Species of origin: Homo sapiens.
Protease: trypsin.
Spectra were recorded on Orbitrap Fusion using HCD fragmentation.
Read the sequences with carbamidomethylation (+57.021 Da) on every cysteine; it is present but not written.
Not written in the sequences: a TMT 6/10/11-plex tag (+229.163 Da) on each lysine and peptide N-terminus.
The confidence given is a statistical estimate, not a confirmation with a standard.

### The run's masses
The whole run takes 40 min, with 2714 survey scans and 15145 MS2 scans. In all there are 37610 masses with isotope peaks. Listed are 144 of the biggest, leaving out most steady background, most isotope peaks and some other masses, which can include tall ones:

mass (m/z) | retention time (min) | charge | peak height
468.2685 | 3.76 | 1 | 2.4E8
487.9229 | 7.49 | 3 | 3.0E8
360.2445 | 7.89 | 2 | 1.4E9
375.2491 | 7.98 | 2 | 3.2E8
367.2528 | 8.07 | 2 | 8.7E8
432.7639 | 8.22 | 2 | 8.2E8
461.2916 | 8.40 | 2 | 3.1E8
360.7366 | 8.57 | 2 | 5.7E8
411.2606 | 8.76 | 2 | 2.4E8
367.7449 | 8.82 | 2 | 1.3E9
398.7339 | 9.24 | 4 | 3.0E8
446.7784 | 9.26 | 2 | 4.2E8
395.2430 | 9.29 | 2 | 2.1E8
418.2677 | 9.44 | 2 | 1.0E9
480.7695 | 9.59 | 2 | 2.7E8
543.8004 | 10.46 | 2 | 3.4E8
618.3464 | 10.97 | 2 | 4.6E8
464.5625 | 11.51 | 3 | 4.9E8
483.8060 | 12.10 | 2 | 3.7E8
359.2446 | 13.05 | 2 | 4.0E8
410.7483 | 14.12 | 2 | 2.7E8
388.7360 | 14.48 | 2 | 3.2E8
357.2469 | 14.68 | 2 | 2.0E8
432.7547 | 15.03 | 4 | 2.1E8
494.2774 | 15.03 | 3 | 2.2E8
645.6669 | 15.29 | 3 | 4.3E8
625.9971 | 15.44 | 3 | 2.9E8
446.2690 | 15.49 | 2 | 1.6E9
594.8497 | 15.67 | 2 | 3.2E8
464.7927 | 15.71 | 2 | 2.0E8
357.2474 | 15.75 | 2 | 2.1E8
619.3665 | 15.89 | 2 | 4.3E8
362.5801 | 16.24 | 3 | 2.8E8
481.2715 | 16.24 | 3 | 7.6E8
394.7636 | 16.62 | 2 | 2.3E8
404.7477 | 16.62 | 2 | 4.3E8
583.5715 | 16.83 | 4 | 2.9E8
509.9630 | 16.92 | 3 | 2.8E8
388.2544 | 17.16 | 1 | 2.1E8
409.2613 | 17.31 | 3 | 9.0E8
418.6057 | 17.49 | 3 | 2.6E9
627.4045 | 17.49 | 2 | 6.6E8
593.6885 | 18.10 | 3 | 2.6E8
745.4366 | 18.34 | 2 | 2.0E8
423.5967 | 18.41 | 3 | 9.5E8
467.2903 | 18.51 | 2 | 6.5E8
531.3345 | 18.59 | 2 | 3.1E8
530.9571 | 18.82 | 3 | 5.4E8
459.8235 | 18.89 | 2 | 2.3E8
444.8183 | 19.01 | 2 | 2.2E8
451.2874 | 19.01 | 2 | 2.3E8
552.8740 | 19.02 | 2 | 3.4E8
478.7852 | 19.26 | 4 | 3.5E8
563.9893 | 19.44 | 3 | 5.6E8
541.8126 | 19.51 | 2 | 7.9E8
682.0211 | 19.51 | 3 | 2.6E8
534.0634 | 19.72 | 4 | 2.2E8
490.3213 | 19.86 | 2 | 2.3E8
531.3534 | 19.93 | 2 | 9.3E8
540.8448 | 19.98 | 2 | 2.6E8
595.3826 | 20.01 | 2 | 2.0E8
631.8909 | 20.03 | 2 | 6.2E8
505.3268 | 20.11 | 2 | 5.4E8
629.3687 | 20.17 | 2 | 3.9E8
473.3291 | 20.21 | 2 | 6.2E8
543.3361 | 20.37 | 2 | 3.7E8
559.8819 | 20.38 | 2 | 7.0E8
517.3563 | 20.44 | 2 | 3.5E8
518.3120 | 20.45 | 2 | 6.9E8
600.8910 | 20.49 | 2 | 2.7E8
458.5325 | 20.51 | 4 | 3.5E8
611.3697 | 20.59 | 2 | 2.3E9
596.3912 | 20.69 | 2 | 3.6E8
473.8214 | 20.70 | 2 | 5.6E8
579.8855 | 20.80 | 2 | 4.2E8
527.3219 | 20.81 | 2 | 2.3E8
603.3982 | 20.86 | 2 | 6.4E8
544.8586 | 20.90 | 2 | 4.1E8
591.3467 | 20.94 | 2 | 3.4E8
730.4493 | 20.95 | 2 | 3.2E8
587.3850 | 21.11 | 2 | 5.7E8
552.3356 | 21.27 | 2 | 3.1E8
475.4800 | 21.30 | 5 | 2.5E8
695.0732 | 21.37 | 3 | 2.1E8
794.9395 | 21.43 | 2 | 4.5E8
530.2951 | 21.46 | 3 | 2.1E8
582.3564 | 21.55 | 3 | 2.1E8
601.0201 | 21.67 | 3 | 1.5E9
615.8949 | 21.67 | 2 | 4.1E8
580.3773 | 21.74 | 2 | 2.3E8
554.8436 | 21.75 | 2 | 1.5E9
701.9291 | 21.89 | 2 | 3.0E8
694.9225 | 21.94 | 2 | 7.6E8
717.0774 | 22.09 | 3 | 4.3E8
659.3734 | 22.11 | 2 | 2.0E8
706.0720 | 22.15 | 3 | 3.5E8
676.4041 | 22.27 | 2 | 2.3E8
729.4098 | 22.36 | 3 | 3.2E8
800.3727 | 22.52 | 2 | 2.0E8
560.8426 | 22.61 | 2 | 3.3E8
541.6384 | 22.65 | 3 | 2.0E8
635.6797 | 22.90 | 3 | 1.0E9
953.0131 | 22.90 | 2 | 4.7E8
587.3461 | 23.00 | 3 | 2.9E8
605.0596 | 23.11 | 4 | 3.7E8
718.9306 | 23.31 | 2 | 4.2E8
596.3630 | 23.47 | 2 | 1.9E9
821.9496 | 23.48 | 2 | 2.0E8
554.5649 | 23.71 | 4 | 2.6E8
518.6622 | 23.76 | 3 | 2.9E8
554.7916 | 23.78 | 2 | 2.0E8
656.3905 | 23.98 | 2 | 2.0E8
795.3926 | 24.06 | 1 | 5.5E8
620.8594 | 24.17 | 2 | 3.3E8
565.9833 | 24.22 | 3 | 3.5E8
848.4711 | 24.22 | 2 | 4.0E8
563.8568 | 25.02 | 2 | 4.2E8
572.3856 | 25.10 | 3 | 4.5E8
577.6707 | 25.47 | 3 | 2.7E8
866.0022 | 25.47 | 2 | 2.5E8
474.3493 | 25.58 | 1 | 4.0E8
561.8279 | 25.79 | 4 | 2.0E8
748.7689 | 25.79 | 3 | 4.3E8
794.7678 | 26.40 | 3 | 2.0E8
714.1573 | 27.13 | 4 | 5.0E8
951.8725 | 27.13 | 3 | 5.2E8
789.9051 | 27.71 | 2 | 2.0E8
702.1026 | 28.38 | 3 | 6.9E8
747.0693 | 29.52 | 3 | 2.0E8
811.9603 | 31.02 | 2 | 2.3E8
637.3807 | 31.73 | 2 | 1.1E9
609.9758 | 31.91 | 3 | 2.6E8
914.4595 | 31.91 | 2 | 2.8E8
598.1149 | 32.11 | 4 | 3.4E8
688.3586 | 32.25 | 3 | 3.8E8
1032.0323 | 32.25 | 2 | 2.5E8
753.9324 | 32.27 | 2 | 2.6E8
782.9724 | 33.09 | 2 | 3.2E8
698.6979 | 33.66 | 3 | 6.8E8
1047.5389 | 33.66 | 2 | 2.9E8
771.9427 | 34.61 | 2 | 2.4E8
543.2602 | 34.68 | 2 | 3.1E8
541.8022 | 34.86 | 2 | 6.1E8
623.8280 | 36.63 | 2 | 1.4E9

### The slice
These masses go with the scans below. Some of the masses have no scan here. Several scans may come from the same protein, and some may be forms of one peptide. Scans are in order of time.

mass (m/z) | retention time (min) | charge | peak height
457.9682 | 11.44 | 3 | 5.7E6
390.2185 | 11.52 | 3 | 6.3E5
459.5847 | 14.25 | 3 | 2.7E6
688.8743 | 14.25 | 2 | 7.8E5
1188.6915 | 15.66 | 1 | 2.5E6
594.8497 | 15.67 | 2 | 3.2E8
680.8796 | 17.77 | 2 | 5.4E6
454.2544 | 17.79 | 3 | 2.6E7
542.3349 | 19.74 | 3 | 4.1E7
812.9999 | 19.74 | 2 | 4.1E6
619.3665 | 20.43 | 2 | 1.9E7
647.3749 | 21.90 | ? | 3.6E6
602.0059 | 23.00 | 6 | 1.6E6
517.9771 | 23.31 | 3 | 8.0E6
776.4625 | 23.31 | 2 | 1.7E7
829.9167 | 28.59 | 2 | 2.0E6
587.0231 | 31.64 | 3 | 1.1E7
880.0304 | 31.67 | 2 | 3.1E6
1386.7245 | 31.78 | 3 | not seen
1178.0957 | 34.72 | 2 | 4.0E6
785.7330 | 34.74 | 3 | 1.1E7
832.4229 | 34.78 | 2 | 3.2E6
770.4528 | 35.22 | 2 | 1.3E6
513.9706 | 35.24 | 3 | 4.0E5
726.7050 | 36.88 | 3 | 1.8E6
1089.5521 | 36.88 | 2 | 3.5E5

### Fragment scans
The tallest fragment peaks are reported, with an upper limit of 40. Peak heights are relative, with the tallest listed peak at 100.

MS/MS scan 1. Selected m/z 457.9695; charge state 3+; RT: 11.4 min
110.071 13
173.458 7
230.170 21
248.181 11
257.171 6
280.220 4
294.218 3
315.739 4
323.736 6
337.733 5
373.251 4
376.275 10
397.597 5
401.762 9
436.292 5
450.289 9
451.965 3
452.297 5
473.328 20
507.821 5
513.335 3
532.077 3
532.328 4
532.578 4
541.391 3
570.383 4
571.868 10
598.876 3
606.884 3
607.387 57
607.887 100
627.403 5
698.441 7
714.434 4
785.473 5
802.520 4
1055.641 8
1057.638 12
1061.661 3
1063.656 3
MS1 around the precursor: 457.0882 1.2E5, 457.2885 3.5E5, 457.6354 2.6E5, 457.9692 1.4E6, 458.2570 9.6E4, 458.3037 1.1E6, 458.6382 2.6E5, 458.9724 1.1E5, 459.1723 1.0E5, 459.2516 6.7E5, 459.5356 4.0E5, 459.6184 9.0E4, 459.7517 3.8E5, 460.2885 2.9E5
Marked peaks: [(376.275, "y1"), (473.328, "y2"), (570.383, "y3"), (627.403, "y4"), (714.434, "y5"), (785.473, "y6"), (294.218, "b1 2+"), (373.251, "b3 2+"), (802.520, "b4"), (401.762, "b4 2+"), (450.289, "b5 2+"), (451.965, "precursor-H2O 3+"), (452.297, "precursor-NH3 3+"), (230.170, "tag ion")]
Best hit: KASGPPK, 99%
Protein: Cysteine-rich protein 2 (CRIP2, P52943)

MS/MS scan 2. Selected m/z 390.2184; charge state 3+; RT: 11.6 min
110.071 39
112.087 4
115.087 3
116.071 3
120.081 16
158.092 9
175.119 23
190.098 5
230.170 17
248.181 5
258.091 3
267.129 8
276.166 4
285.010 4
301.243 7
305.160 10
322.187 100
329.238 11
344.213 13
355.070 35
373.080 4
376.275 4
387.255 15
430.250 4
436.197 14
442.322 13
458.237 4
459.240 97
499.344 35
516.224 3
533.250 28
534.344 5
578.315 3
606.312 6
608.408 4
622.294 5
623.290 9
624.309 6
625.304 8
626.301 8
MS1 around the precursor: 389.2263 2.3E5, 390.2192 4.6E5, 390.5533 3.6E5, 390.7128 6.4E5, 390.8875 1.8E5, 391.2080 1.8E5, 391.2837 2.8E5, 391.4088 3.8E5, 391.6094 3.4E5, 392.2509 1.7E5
Marked peaks: [(175.119, "y1"), (276.166, "y2"), (436.197, "y3"), (533.250, "y4"), (267.129, "y4 2+"), (329.238, "b1"), (442.322, "b2"), (499.344, "b3"), (158.092, "y1-NH3"), (516.224, "y4-NH3"), (301.243, "a1"), (110.071, "immonium H"), (112.087, "immonium R-NH3"), (230.170, "tag ion")]
Best hit: VLGHPCTR, 90%
Protein: Receptor-type tyrosine-protein phosphatase mu (PTPRM, P28827)

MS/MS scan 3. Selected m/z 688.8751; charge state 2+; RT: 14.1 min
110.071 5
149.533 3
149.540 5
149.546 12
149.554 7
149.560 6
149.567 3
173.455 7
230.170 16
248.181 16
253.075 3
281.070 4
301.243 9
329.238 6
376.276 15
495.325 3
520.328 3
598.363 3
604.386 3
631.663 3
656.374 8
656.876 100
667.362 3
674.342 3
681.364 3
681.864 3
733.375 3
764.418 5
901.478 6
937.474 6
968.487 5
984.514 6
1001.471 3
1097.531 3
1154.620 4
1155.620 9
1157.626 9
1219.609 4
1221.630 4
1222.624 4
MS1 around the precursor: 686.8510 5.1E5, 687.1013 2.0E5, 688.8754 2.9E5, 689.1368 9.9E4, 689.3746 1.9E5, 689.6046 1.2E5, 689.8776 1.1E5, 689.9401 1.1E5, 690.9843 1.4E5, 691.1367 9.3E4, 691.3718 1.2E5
Marked peaks: [(376.276, "y1"), (604.386, "y3"), (764.418, "y4"), (901.478, "y5"), (329.238, "b1"), (1001.471, "b6"), (984.514, "y6-CH4SO"), (937.474, "b6-CH4SO"), (301.243, "a1"), (656.876, "precursor-CH4SO 2+"), (110.071, "immonium H"), (230.170, "tag ion")]
Best hit: VM(ox)HCLDK, 99%
Protein: Cullin-3 (CUL3, Q13618)

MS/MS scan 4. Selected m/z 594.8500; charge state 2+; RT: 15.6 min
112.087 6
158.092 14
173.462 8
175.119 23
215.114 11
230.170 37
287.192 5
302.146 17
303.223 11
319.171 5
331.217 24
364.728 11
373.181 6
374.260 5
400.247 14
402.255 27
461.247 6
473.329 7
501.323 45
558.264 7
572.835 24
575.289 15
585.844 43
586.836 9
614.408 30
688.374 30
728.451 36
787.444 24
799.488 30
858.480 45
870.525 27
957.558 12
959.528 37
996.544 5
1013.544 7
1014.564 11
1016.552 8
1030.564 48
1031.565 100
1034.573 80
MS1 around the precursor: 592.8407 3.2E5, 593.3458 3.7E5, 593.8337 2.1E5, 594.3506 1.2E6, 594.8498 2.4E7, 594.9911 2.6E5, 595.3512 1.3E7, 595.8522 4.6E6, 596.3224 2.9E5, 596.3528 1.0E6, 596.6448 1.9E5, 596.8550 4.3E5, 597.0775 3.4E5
Marked peaks: [(175.119, "y1"), (319.171, "y3"), (461.247, "y5"), (575.289, "y6"), (688.374, "y7"), (787.444, "y8"), (858.480, "y9"), (331.217, "b1"), (402.255, "b2"), (501.323, "b3"), (614.408, "b4"), (728.451, "b5"), (799.488, "b6"), (870.525, "b7"), (957.558, "b8"), (158.092, "y1-NH3"), (215.114, "y2-NH3"), (302.146, "y3-NH3"), (373.181, "y4-NH3"), (558.264, "y6-NH3"), (303.223, "a1"), (374.260, "a2"), (473.329, "a3"), (585.844, "precursor-H2O 2+"), (112.087, "immonium R-NH3"), (230.170, "tag ion")]
Best hit: TAVINAASGR, 99%
Protein: Maltose/maltodextrin-binding periplasmic protein (malE, P0AEX9, Escherichia coli)

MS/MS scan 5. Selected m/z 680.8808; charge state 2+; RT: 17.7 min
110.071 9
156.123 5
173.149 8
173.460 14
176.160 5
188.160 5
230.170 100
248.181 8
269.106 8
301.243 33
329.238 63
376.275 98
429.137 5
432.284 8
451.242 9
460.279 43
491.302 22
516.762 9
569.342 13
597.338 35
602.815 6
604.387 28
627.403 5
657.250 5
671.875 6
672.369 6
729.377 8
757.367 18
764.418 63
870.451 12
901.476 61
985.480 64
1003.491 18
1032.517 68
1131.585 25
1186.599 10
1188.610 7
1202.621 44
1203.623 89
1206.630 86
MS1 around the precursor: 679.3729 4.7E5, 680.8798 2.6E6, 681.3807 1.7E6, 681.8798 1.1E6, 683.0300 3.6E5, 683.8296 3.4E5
Relative to scan 3, the neutral mass is about 15.99 Da lighter. Recurring here: scan 3's b1, y1, y3, y4 and y5. Shifted by that mass: scan 3's b6 to 985.480.
Marked peaks: [(376.275, "y1"), (491.302, "y2"), (604.387, "y3"), (764.418, "y4"), (901.476, "y5"), (451.242, "y5 2+"), (1032.517, "y6"), (516.762, "y6 2+"), (329.238, "b1"), (460.279, "b2"), (597.338, "b3"), (757.367, "b4"), (870.451, "b5"), (985.480, "b6"), (301.243, "a1"), (432.284, "a2"), (569.342, "a3"), (729.377, "a4"), (671.875, "precursor-H2O 2+"), (672.369, "precursor-NH3 2+"), (269.106, "internal-MH"), (429.137, "internal-MHC"), (110.071, "immonium H"), (230.170, "tag ion")]
Best hit: VMHCLDK, 99%
Protein: Cullin-3 (CUL3, Q13618)

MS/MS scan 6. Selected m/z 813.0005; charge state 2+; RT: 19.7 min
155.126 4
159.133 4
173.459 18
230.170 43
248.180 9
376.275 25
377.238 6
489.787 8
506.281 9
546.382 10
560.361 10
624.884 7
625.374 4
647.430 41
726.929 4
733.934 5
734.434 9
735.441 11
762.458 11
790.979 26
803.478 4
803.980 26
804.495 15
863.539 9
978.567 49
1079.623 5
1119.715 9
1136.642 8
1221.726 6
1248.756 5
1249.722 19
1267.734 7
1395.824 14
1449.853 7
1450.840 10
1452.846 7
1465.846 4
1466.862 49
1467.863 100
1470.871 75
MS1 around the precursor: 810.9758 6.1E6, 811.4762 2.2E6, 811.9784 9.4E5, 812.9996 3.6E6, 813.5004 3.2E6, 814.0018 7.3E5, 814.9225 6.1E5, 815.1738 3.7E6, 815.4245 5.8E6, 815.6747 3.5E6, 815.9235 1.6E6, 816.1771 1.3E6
Marked peaks: [(376.275, "y1"), (546.382, "y3"), (647.430, "y4"), (762.458, "y5"), (1119.715, "y6"), (560.361, "y6 2+"), (1248.756, "y7"), (624.884, "y7 2+"), (377.238, "b1"), (506.281, "b2"), (863.539, "b3"), (978.567, "b4"), (489.787, "b4 2+"), (1079.623, "b5"), (1136.642, "b6"), (1249.722, "b7"), (1221.726, "a7"), (230.170, "tag ion")]
Best hit: FEKDTGIK, 99%
Protein: Maltose/maltodextrin-binding periplasmic protein (malE, P0AEX9, Escherichia coli)

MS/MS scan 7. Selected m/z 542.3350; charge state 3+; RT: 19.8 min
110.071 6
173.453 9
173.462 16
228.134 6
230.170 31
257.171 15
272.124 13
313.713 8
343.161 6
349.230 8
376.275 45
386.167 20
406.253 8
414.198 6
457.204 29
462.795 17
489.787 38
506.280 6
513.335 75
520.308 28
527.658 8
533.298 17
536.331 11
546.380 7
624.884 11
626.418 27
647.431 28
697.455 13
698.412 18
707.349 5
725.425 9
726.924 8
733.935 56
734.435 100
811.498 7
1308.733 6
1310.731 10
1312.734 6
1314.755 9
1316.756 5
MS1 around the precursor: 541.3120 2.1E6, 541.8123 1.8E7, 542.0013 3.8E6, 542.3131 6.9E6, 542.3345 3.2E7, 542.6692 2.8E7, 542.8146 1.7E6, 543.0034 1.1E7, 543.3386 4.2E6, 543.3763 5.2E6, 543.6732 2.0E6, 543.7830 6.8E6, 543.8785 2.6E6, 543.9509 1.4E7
The same neutral mass as scan 6, at another charge and at about the same time. Shared peaks include that scan's b2, b4 2+, y1, y3, y4 and y7 2+.
Marked peaks: [(376.275, "y1"), (546.380, "y3"), (647.431, "y4"), (624.884, "y7 2+"), (506.280, "b2"), (489.787, "b4 2+"), (536.331, "precursor-H2O 3+"), (230.170, "tag ion")]
Best hit: FEKDTGIK, 99%
Protein: Maltose/maltodextrin-binding periplasmic protein (malE, P0AEX9, Escherichia coli)

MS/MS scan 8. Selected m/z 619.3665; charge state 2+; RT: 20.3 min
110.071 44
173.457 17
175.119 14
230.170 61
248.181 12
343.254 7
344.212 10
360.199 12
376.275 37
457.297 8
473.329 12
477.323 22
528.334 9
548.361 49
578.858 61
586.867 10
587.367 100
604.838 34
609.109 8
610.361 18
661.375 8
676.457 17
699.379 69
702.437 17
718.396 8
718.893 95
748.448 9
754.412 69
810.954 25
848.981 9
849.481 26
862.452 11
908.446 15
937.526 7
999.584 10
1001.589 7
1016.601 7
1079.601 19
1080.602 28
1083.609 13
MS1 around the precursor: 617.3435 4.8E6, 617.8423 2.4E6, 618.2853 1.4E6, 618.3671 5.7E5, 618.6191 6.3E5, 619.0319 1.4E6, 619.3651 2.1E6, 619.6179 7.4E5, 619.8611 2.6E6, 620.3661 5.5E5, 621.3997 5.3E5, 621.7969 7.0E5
Marked peaks: [(376.275, "y1"), (937.526, "y6"), (862.452, "b6"), (344.212, "y4-H2O 2+"), (610.361, "precursor-H2O 2+"), (230.170, "tag ion")]
Best hit: ATMLTDK, 55%; alternatively AAGNFATK, 10%; alternatively none of these, 35%
Protein: Ral GTPase-activating protein subunit alpha-1 (RALGAPA1, Q6GYQ0), if the peptide is right

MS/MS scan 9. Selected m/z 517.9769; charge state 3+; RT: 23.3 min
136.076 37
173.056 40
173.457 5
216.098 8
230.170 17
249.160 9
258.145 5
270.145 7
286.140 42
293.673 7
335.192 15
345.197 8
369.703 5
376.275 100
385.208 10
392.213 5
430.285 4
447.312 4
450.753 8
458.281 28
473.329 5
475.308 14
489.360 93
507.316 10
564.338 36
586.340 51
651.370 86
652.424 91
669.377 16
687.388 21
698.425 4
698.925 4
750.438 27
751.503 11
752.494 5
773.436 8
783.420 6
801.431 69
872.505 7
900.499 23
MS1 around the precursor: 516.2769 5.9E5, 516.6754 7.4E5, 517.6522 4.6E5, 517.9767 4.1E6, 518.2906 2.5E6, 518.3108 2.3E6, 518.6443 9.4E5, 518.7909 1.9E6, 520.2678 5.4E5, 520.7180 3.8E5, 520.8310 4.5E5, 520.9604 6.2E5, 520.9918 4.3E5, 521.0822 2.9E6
Marked peaks: [(376.275, "y1"), (489.360, "y2"), (652.424, "y3"), (345.197, "b1"), (458.281, "b2"), (586.340, "b3"), (687.388, "b4"), (801.431, "b5"), (900.499, "b6"), (669.377, "b4-H2O"), (783.420, "b5-H2O"), (430.285, "a2"), (773.436, "a5"), (872.505, "a6"), (216.098, "internal-TN"), (136.076, "immonium Y"), (230.170, "tag ion")]
Best hit: DIQTNVYIK, 99%
Protein: 26S proteasome non-ATPase regulatory subunit 8 (PSMD8, P48556)

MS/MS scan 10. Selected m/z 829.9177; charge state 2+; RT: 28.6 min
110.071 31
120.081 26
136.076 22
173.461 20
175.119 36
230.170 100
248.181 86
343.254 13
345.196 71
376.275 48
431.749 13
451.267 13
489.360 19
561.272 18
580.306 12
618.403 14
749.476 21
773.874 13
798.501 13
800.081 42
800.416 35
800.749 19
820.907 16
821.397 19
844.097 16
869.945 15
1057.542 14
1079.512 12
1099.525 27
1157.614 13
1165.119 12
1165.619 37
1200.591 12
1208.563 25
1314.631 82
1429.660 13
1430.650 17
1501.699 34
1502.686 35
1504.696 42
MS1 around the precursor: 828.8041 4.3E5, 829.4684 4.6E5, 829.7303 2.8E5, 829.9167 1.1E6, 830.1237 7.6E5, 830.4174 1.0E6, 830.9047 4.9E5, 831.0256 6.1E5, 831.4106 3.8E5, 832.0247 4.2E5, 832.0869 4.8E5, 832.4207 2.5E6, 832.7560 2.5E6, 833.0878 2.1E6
Marked peaks: [(175.119, "y1"), (451.267, "y3"), (580.306, "y4"), (1200.591, "y10"), (1314.631, "y11"), (345.196, "b1"), (1079.512, "b8"), (1208.563, "b9"), (820.907, "precursor-H2O 2+"), (821.397, "precursor-NH3 2+"), (120.081, "immonium F"), (136.076, "immonium Y"), (230.170, "tag ion")]
Best hit: N(deam)NSGLSFEELYR, 65%; alternatively none of these, 35%
Protein: Cullin-3 (CUL3, Q13618), if the peptide is right

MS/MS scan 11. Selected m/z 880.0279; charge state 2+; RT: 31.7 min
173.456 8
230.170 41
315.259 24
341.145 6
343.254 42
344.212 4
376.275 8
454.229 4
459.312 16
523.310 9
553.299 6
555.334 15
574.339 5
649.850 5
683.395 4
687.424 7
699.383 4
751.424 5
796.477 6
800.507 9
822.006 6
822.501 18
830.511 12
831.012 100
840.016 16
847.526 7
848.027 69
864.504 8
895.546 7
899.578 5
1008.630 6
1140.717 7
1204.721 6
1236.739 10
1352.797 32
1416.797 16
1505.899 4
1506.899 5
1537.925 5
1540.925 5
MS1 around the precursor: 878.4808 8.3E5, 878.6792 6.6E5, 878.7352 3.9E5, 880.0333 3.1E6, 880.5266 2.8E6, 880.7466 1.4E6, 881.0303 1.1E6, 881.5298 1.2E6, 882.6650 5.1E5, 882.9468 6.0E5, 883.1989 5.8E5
Marked peaks: [(376.275, "y1"), (523.310, "y2"), (751.424, "y4"), (864.504, "y5"), (1204.721, "y8"), (1416.797, "y10"), (343.254, "b1"), (555.334, "b3"), (683.395, "b4"), (796.477, "b5"), (895.546, "b6"), (1008.630, "b7"), (1236.739, "b9"), (459.312, "y2-CH4SO"), (574.339, "y3-CH4SO"), (687.424, "y4-CH4SO"), (800.507, "y5-CH4SO"), (899.578, "y6-CH4SO"), (1140.717, "y8-CH4SO"), (1352.797, "y10-CH4SO"), (315.259, "a1"), (848.027, "precursor-CH4SO 2+"), (341.145, "internal-PDQ"), (454.229, "internal-PDQL"), (553.299, "internal-PDQLV"), (230.170, "tag ion")]
Best hit: IPDQLVILDM(ox)K, 99%
Protein: Transmembrane emp24 domain-containing protein 10 (TMED10, P49755)

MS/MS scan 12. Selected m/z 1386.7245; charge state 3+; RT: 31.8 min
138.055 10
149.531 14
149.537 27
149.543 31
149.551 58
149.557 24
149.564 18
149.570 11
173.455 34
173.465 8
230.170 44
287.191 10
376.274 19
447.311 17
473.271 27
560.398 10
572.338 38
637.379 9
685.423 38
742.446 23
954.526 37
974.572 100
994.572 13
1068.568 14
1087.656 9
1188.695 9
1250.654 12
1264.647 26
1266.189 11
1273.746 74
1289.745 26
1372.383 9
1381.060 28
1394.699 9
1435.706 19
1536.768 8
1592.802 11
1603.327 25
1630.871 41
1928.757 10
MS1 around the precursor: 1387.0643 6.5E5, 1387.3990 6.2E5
Marked peaks: [(376.274, "y1"), (447.311, "y2"), (560.398, "y3"), (974.572, "y7"), (1087.656, "y8"), (1188.695, "y9"), (1289.745, "y10"), (1630.871, "y13"), (994.572, "y14 2+"), (287.191, "b1"), (473.271, "b2"), (572.338, "b3"), (685.423, "b4"), (742.446, "b5"), (954.526, "b7"), (1068.568, "b8"), (1394.699, "b10"), (1264.647, "b18 2+"), (1592.802, "b24 2+"), (1381.060, "precursor-NH3 3+"), (230.170, "tag ion")]
Best hit: GWVLGPN(deam)NYYSFASQQQKPEDTTIPSTELAK, 95%
Protein: 26S proteasome non-ATPase regulatory subunit 8 (PSMD8, P48556)

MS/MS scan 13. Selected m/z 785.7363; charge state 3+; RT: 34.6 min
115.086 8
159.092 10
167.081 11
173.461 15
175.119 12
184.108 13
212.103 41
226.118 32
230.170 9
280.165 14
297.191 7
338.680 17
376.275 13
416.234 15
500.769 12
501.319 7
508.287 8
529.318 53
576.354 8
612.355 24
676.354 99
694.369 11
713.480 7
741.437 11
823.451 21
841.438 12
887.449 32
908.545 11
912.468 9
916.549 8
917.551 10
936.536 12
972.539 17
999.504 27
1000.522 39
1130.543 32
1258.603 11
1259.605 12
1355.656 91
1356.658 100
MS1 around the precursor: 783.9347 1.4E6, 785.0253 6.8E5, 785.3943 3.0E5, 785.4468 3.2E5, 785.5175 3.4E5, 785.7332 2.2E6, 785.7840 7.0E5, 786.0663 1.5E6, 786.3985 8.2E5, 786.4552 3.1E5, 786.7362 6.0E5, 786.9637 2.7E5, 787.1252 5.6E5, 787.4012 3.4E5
Marked peaks: [(175.119, "y1"), (508.287, "y4"), (694.369, "y5"), (841.438, "y6"), (912.468, "y7"), (999.504, "y8"), (1130.543, "y9"), (1258.603, "y10"), (1355.656, "y11"), (416.234, "b2"), (529.318, "b3"), (676.354, "b4"), (887.449, "b6"), (612.355, "b4-CH4SO"), (823.451, "b6-CH4SO"), (936.536, "b7-CH4SO"), (501.319, "a3"), (184.108, "internal-PN-CO"), (212.103, "internal-PN"), (226.118, "internal-PQ"), (159.092, "immonium W"), (230.170, "tag ion"), (1259.605, "y10 isotope"), (1356.658, "y11 isotope")]
Best hit: GEIM(ox)PNIPQMSAFWYAVR, 99%
Protein: Maltose/maltodextrin-binding periplasmic protein (malE, P0AEX9, Escherichia coli)

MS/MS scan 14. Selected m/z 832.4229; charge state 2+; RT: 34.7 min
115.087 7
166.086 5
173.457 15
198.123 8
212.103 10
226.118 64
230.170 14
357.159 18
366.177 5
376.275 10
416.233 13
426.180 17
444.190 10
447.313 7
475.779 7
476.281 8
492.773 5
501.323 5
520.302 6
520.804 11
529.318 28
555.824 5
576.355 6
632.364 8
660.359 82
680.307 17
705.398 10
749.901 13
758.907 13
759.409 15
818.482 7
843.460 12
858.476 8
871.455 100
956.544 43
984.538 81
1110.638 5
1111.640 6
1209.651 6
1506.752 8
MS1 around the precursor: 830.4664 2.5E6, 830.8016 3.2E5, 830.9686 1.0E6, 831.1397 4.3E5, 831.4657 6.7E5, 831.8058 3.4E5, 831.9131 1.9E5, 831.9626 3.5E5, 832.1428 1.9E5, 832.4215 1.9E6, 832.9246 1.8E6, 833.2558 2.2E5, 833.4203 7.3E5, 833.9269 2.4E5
Marked peaks: [(166.086, "y1"), (680.307, "y6"), (416.233, "b2"), (529.318, "b3"), (660.359, "b4"), (871.455, "b6"), (984.538, "b7"), (1209.651, "b9"), (501.323, "a3"), (632.364, "a4"), (843.460, "a6"), (956.544, "a7"), (198.123, "internal-PQ-CO"), (212.103, "internal-PN"), (226.118, "internal-PQ"), (357.159, "internal-PQM"), (444.190, "internal-PQMS"), (230.170, "tag ion")]
Best hit: GEIMPNIPQMSAF, 99%
Protein: Maltose/maltodextrin-binding periplasmic protein (malE, P0AEX9, Escherichia coli)

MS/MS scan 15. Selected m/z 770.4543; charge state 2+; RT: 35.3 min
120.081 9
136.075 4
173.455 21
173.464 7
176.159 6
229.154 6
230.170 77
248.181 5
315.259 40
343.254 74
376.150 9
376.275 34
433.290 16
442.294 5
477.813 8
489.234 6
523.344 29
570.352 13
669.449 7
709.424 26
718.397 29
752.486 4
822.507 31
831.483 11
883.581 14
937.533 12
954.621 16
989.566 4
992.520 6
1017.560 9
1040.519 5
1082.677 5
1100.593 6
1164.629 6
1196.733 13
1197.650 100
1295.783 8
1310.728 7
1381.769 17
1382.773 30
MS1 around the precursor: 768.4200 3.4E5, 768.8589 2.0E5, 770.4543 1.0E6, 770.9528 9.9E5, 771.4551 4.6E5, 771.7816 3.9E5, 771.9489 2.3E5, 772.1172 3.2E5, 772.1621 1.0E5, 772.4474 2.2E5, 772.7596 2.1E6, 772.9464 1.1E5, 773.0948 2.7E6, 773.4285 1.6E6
Marked peaks: [(376.275, "y1"), (523.344, "y2"), (709.424, "y3"), (822.507, "y4"), (937.533, "y5"), (1100.593, "y6"), (1197.650, "y7"), (343.254, "b1"), (718.397, "b4"), (831.483, "b5"), (1017.560, "b6"), (1164.629, "b7"), (315.259, "a1"), (989.566, "a6"), (376.150, "internal-PYD"), (489.234, "internal-PYDL"), (120.081, "immonium F"), (136.075, "immonium Y"), (230.170, "tag ion")]
Best hit: LPYDLWFK, 99%
Protein: TBC1 domain family member 7 (TBC1D7, Q9P0N9)

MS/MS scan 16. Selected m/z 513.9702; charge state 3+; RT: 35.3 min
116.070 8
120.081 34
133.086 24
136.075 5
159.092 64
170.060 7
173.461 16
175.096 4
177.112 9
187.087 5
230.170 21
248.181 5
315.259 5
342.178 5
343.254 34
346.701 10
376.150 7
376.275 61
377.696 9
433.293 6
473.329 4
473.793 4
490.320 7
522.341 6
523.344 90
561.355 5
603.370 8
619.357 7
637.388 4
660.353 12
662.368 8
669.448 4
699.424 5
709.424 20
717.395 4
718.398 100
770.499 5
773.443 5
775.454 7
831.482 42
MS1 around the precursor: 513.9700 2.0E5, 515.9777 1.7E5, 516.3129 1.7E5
The same neutral mass as scan 15, at another charge and at about the same time. The peaks in common include scan 15's b1, b4, b5, y1, y2 and y3.
Marked peaks: [(376.275, "y1"), (523.344, "y2"), (709.424, "y3"), (343.254, "b1"), (603.370, "b3"), (718.398, "b4"), (831.482, "b5"), (346.701, "y3-NH3 2+"), (315.259, "a1"), (376.150, "internal-PYD"), (120.081, "immonium F"), (136.075, "immonium Y"), (159.092, "immonium W"), (230.170, "tag ion")]
Best hit: LPYDLWFK, 99%
Protein: TBC1 domain family member 7 (TBC1D7, Q9P0N9)

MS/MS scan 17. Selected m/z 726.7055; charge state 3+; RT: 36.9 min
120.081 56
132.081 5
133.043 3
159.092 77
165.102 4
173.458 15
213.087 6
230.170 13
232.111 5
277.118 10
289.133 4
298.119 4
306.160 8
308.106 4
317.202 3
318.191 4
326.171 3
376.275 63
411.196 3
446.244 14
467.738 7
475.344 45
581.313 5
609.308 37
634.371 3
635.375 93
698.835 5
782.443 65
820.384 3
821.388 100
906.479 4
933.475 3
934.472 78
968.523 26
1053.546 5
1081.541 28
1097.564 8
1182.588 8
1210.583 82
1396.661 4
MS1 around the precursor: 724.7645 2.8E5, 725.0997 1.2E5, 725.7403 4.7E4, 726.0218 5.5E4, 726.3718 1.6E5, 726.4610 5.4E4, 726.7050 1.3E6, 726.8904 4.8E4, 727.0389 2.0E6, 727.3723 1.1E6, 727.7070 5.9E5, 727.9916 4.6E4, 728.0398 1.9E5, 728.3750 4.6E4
Marked peaks: [(376.275, "y1"), (475.344, "y2"), (635.375, "y3"), (318.191, "y3 2+"), (782.443, "y4"), (968.523, "y5"), (1097.564, "y6"), (317.202, "b1"), (446.244, "b2"), (609.308, "b3"), (821.388, "b5"), (934.472, "b6"), (1081.541, "b7"), (1210.583, "b8"), (1396.661, "b9"), (581.313, "a3"), (906.479, "a6"), (1053.546, "a7"), (1182.588, "a8"), (213.087, "internal-PD"), (277.118, "internal-FE"), (308.106, "internal-FC"), (326.171, "internal-PDL"), (120.081, "immonium F"), (133.043, "immonium C(cam)"), (159.092, "immonium W"), (230.170, "tag ion")]
Best hit: SEYPDLFEWFCVK, 99%
Protein: Protein disulfide isomerase CRELD2 (CRELD2, Q6UXH1)

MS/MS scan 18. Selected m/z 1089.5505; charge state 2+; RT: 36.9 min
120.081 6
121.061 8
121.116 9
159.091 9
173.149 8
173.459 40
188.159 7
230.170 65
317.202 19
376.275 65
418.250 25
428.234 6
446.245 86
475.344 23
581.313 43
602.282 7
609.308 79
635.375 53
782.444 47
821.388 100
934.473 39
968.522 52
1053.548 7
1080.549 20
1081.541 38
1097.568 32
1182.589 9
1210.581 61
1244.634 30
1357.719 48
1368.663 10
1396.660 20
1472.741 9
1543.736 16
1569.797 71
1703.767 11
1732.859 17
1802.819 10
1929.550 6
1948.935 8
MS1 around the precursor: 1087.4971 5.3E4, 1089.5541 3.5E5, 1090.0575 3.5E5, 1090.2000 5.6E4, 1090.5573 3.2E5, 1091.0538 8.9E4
The same neutral mass as scan 17, in a different charge state and at about the same time. Recurring here: that scan's b8, b9, y1, y2, y3, y4, y5 and y6.
Marked peaks: [(376.275, "y1"), (475.344, "y2"), (635.375, "y3"), (782.444, "y4"), (968.522, "y5"), (1097.568, "y6"), (1244.634, "y7"), (1357.719, "y8"), (1472.741, "y9"), (1569.797, "y10"), (1732.859, "y11"), (317.202, "b1"), (446.245, "b2"), (609.308, "b3"), (821.388, "b5"), (934.473, "b6"), (1081.541, "b7"), (1210.581, "b8"), (1396.660, "b9"), (1543.736, "b10"), (1703.767, "b11"), (1802.819, "b12"), (428.234, "b2-H2O"), (418.250, "a2"), (581.313, "a3"), (1053.548, "a7"), (1182.589, "a8"), (1368.663, "a9"), (1080.549, "precursor-H2O 2+"), (602.282, "internal-PDLFE"), (120.081, "immonium F"), (159.091, "immonium W"), (230.170, "tag ion")]
Best hit: SEYPDLFEWFCVK, 99%
Protein: Protein disulfide isomerase CRELD2 (CRELD2, Q6UXH1)

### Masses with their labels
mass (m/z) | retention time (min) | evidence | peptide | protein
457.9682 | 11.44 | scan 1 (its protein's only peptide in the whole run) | KASGPPK | CRIP2 (rests on one peptide)
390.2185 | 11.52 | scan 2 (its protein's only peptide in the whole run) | VLGHPCTR | PTPRM (rests on one peptide)
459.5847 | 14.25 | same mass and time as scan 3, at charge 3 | VM(ox)HCLDK | CUL3
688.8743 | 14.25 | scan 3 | VM(ox)HCLDK | CUL3
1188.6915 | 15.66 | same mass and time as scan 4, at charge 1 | TAVINAASGR | malE
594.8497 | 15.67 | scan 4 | TAVINAASGR | malE
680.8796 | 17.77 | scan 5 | VMHCLDK | CUL3
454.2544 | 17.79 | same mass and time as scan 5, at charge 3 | VMHCLDK | CUL3
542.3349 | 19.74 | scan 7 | FEKDTGIK | malE
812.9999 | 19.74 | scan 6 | FEKDTGIK | malE
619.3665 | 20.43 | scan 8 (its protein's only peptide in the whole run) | ATMLTDK (uncertain) | RALGAPA1, if the peptide is right (rests on one peptide)
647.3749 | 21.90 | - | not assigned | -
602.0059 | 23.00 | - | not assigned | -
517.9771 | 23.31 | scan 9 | DIQTNVYIK | PSMD8
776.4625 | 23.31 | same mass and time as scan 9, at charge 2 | DIQTNVYIK | PSMD8
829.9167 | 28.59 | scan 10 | N(deam)NSGLSFEELYR (uncertain) | CUL3, if the peptide is right
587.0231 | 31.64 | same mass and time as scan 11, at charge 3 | IPDQLVILDM(ox)K | TMED10
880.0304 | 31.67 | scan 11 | IPDQLVILDM(ox)K | TMED10
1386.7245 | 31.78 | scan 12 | GWVLGPN(deam)NYYSFASQQQKPEDTTIPSTELAK | PSMD8
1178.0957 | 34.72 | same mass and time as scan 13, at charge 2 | GEIM(ox)PNIPQMSAFWYAVR | malE
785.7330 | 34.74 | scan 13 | GEIM(ox)PNIPQMSAFWYAVR | malE
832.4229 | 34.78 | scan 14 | GEIMPNIPQMSAF | malE
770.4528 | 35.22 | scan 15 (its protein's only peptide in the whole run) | LPYDLWFK | TBC1D7 (rests on one peptide)
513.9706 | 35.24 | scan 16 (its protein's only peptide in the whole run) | LPYDLWFK | TBC1D7 (rests on one peptide)
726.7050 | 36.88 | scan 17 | SEYPDLFEWFCVK | CRELD2
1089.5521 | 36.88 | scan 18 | SEYPDLFEWFCVK | CRELD2

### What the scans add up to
- Scans 4, 6, 7, 13 and 14: 4 peptides of Maltose/maltodextrin-binding periplasmic protein (malE, P0AEX9, Escherichia coli). These scans cover residues 53-60 and 353-380 of its 396 residues.
- Scans 9 and 12: 2 peptides of 26S proteasome non-ATPase regulatory subunit 8 (PSMD8, P48556). These scans cover residues 219-227 and 307-337 of its 350 residues.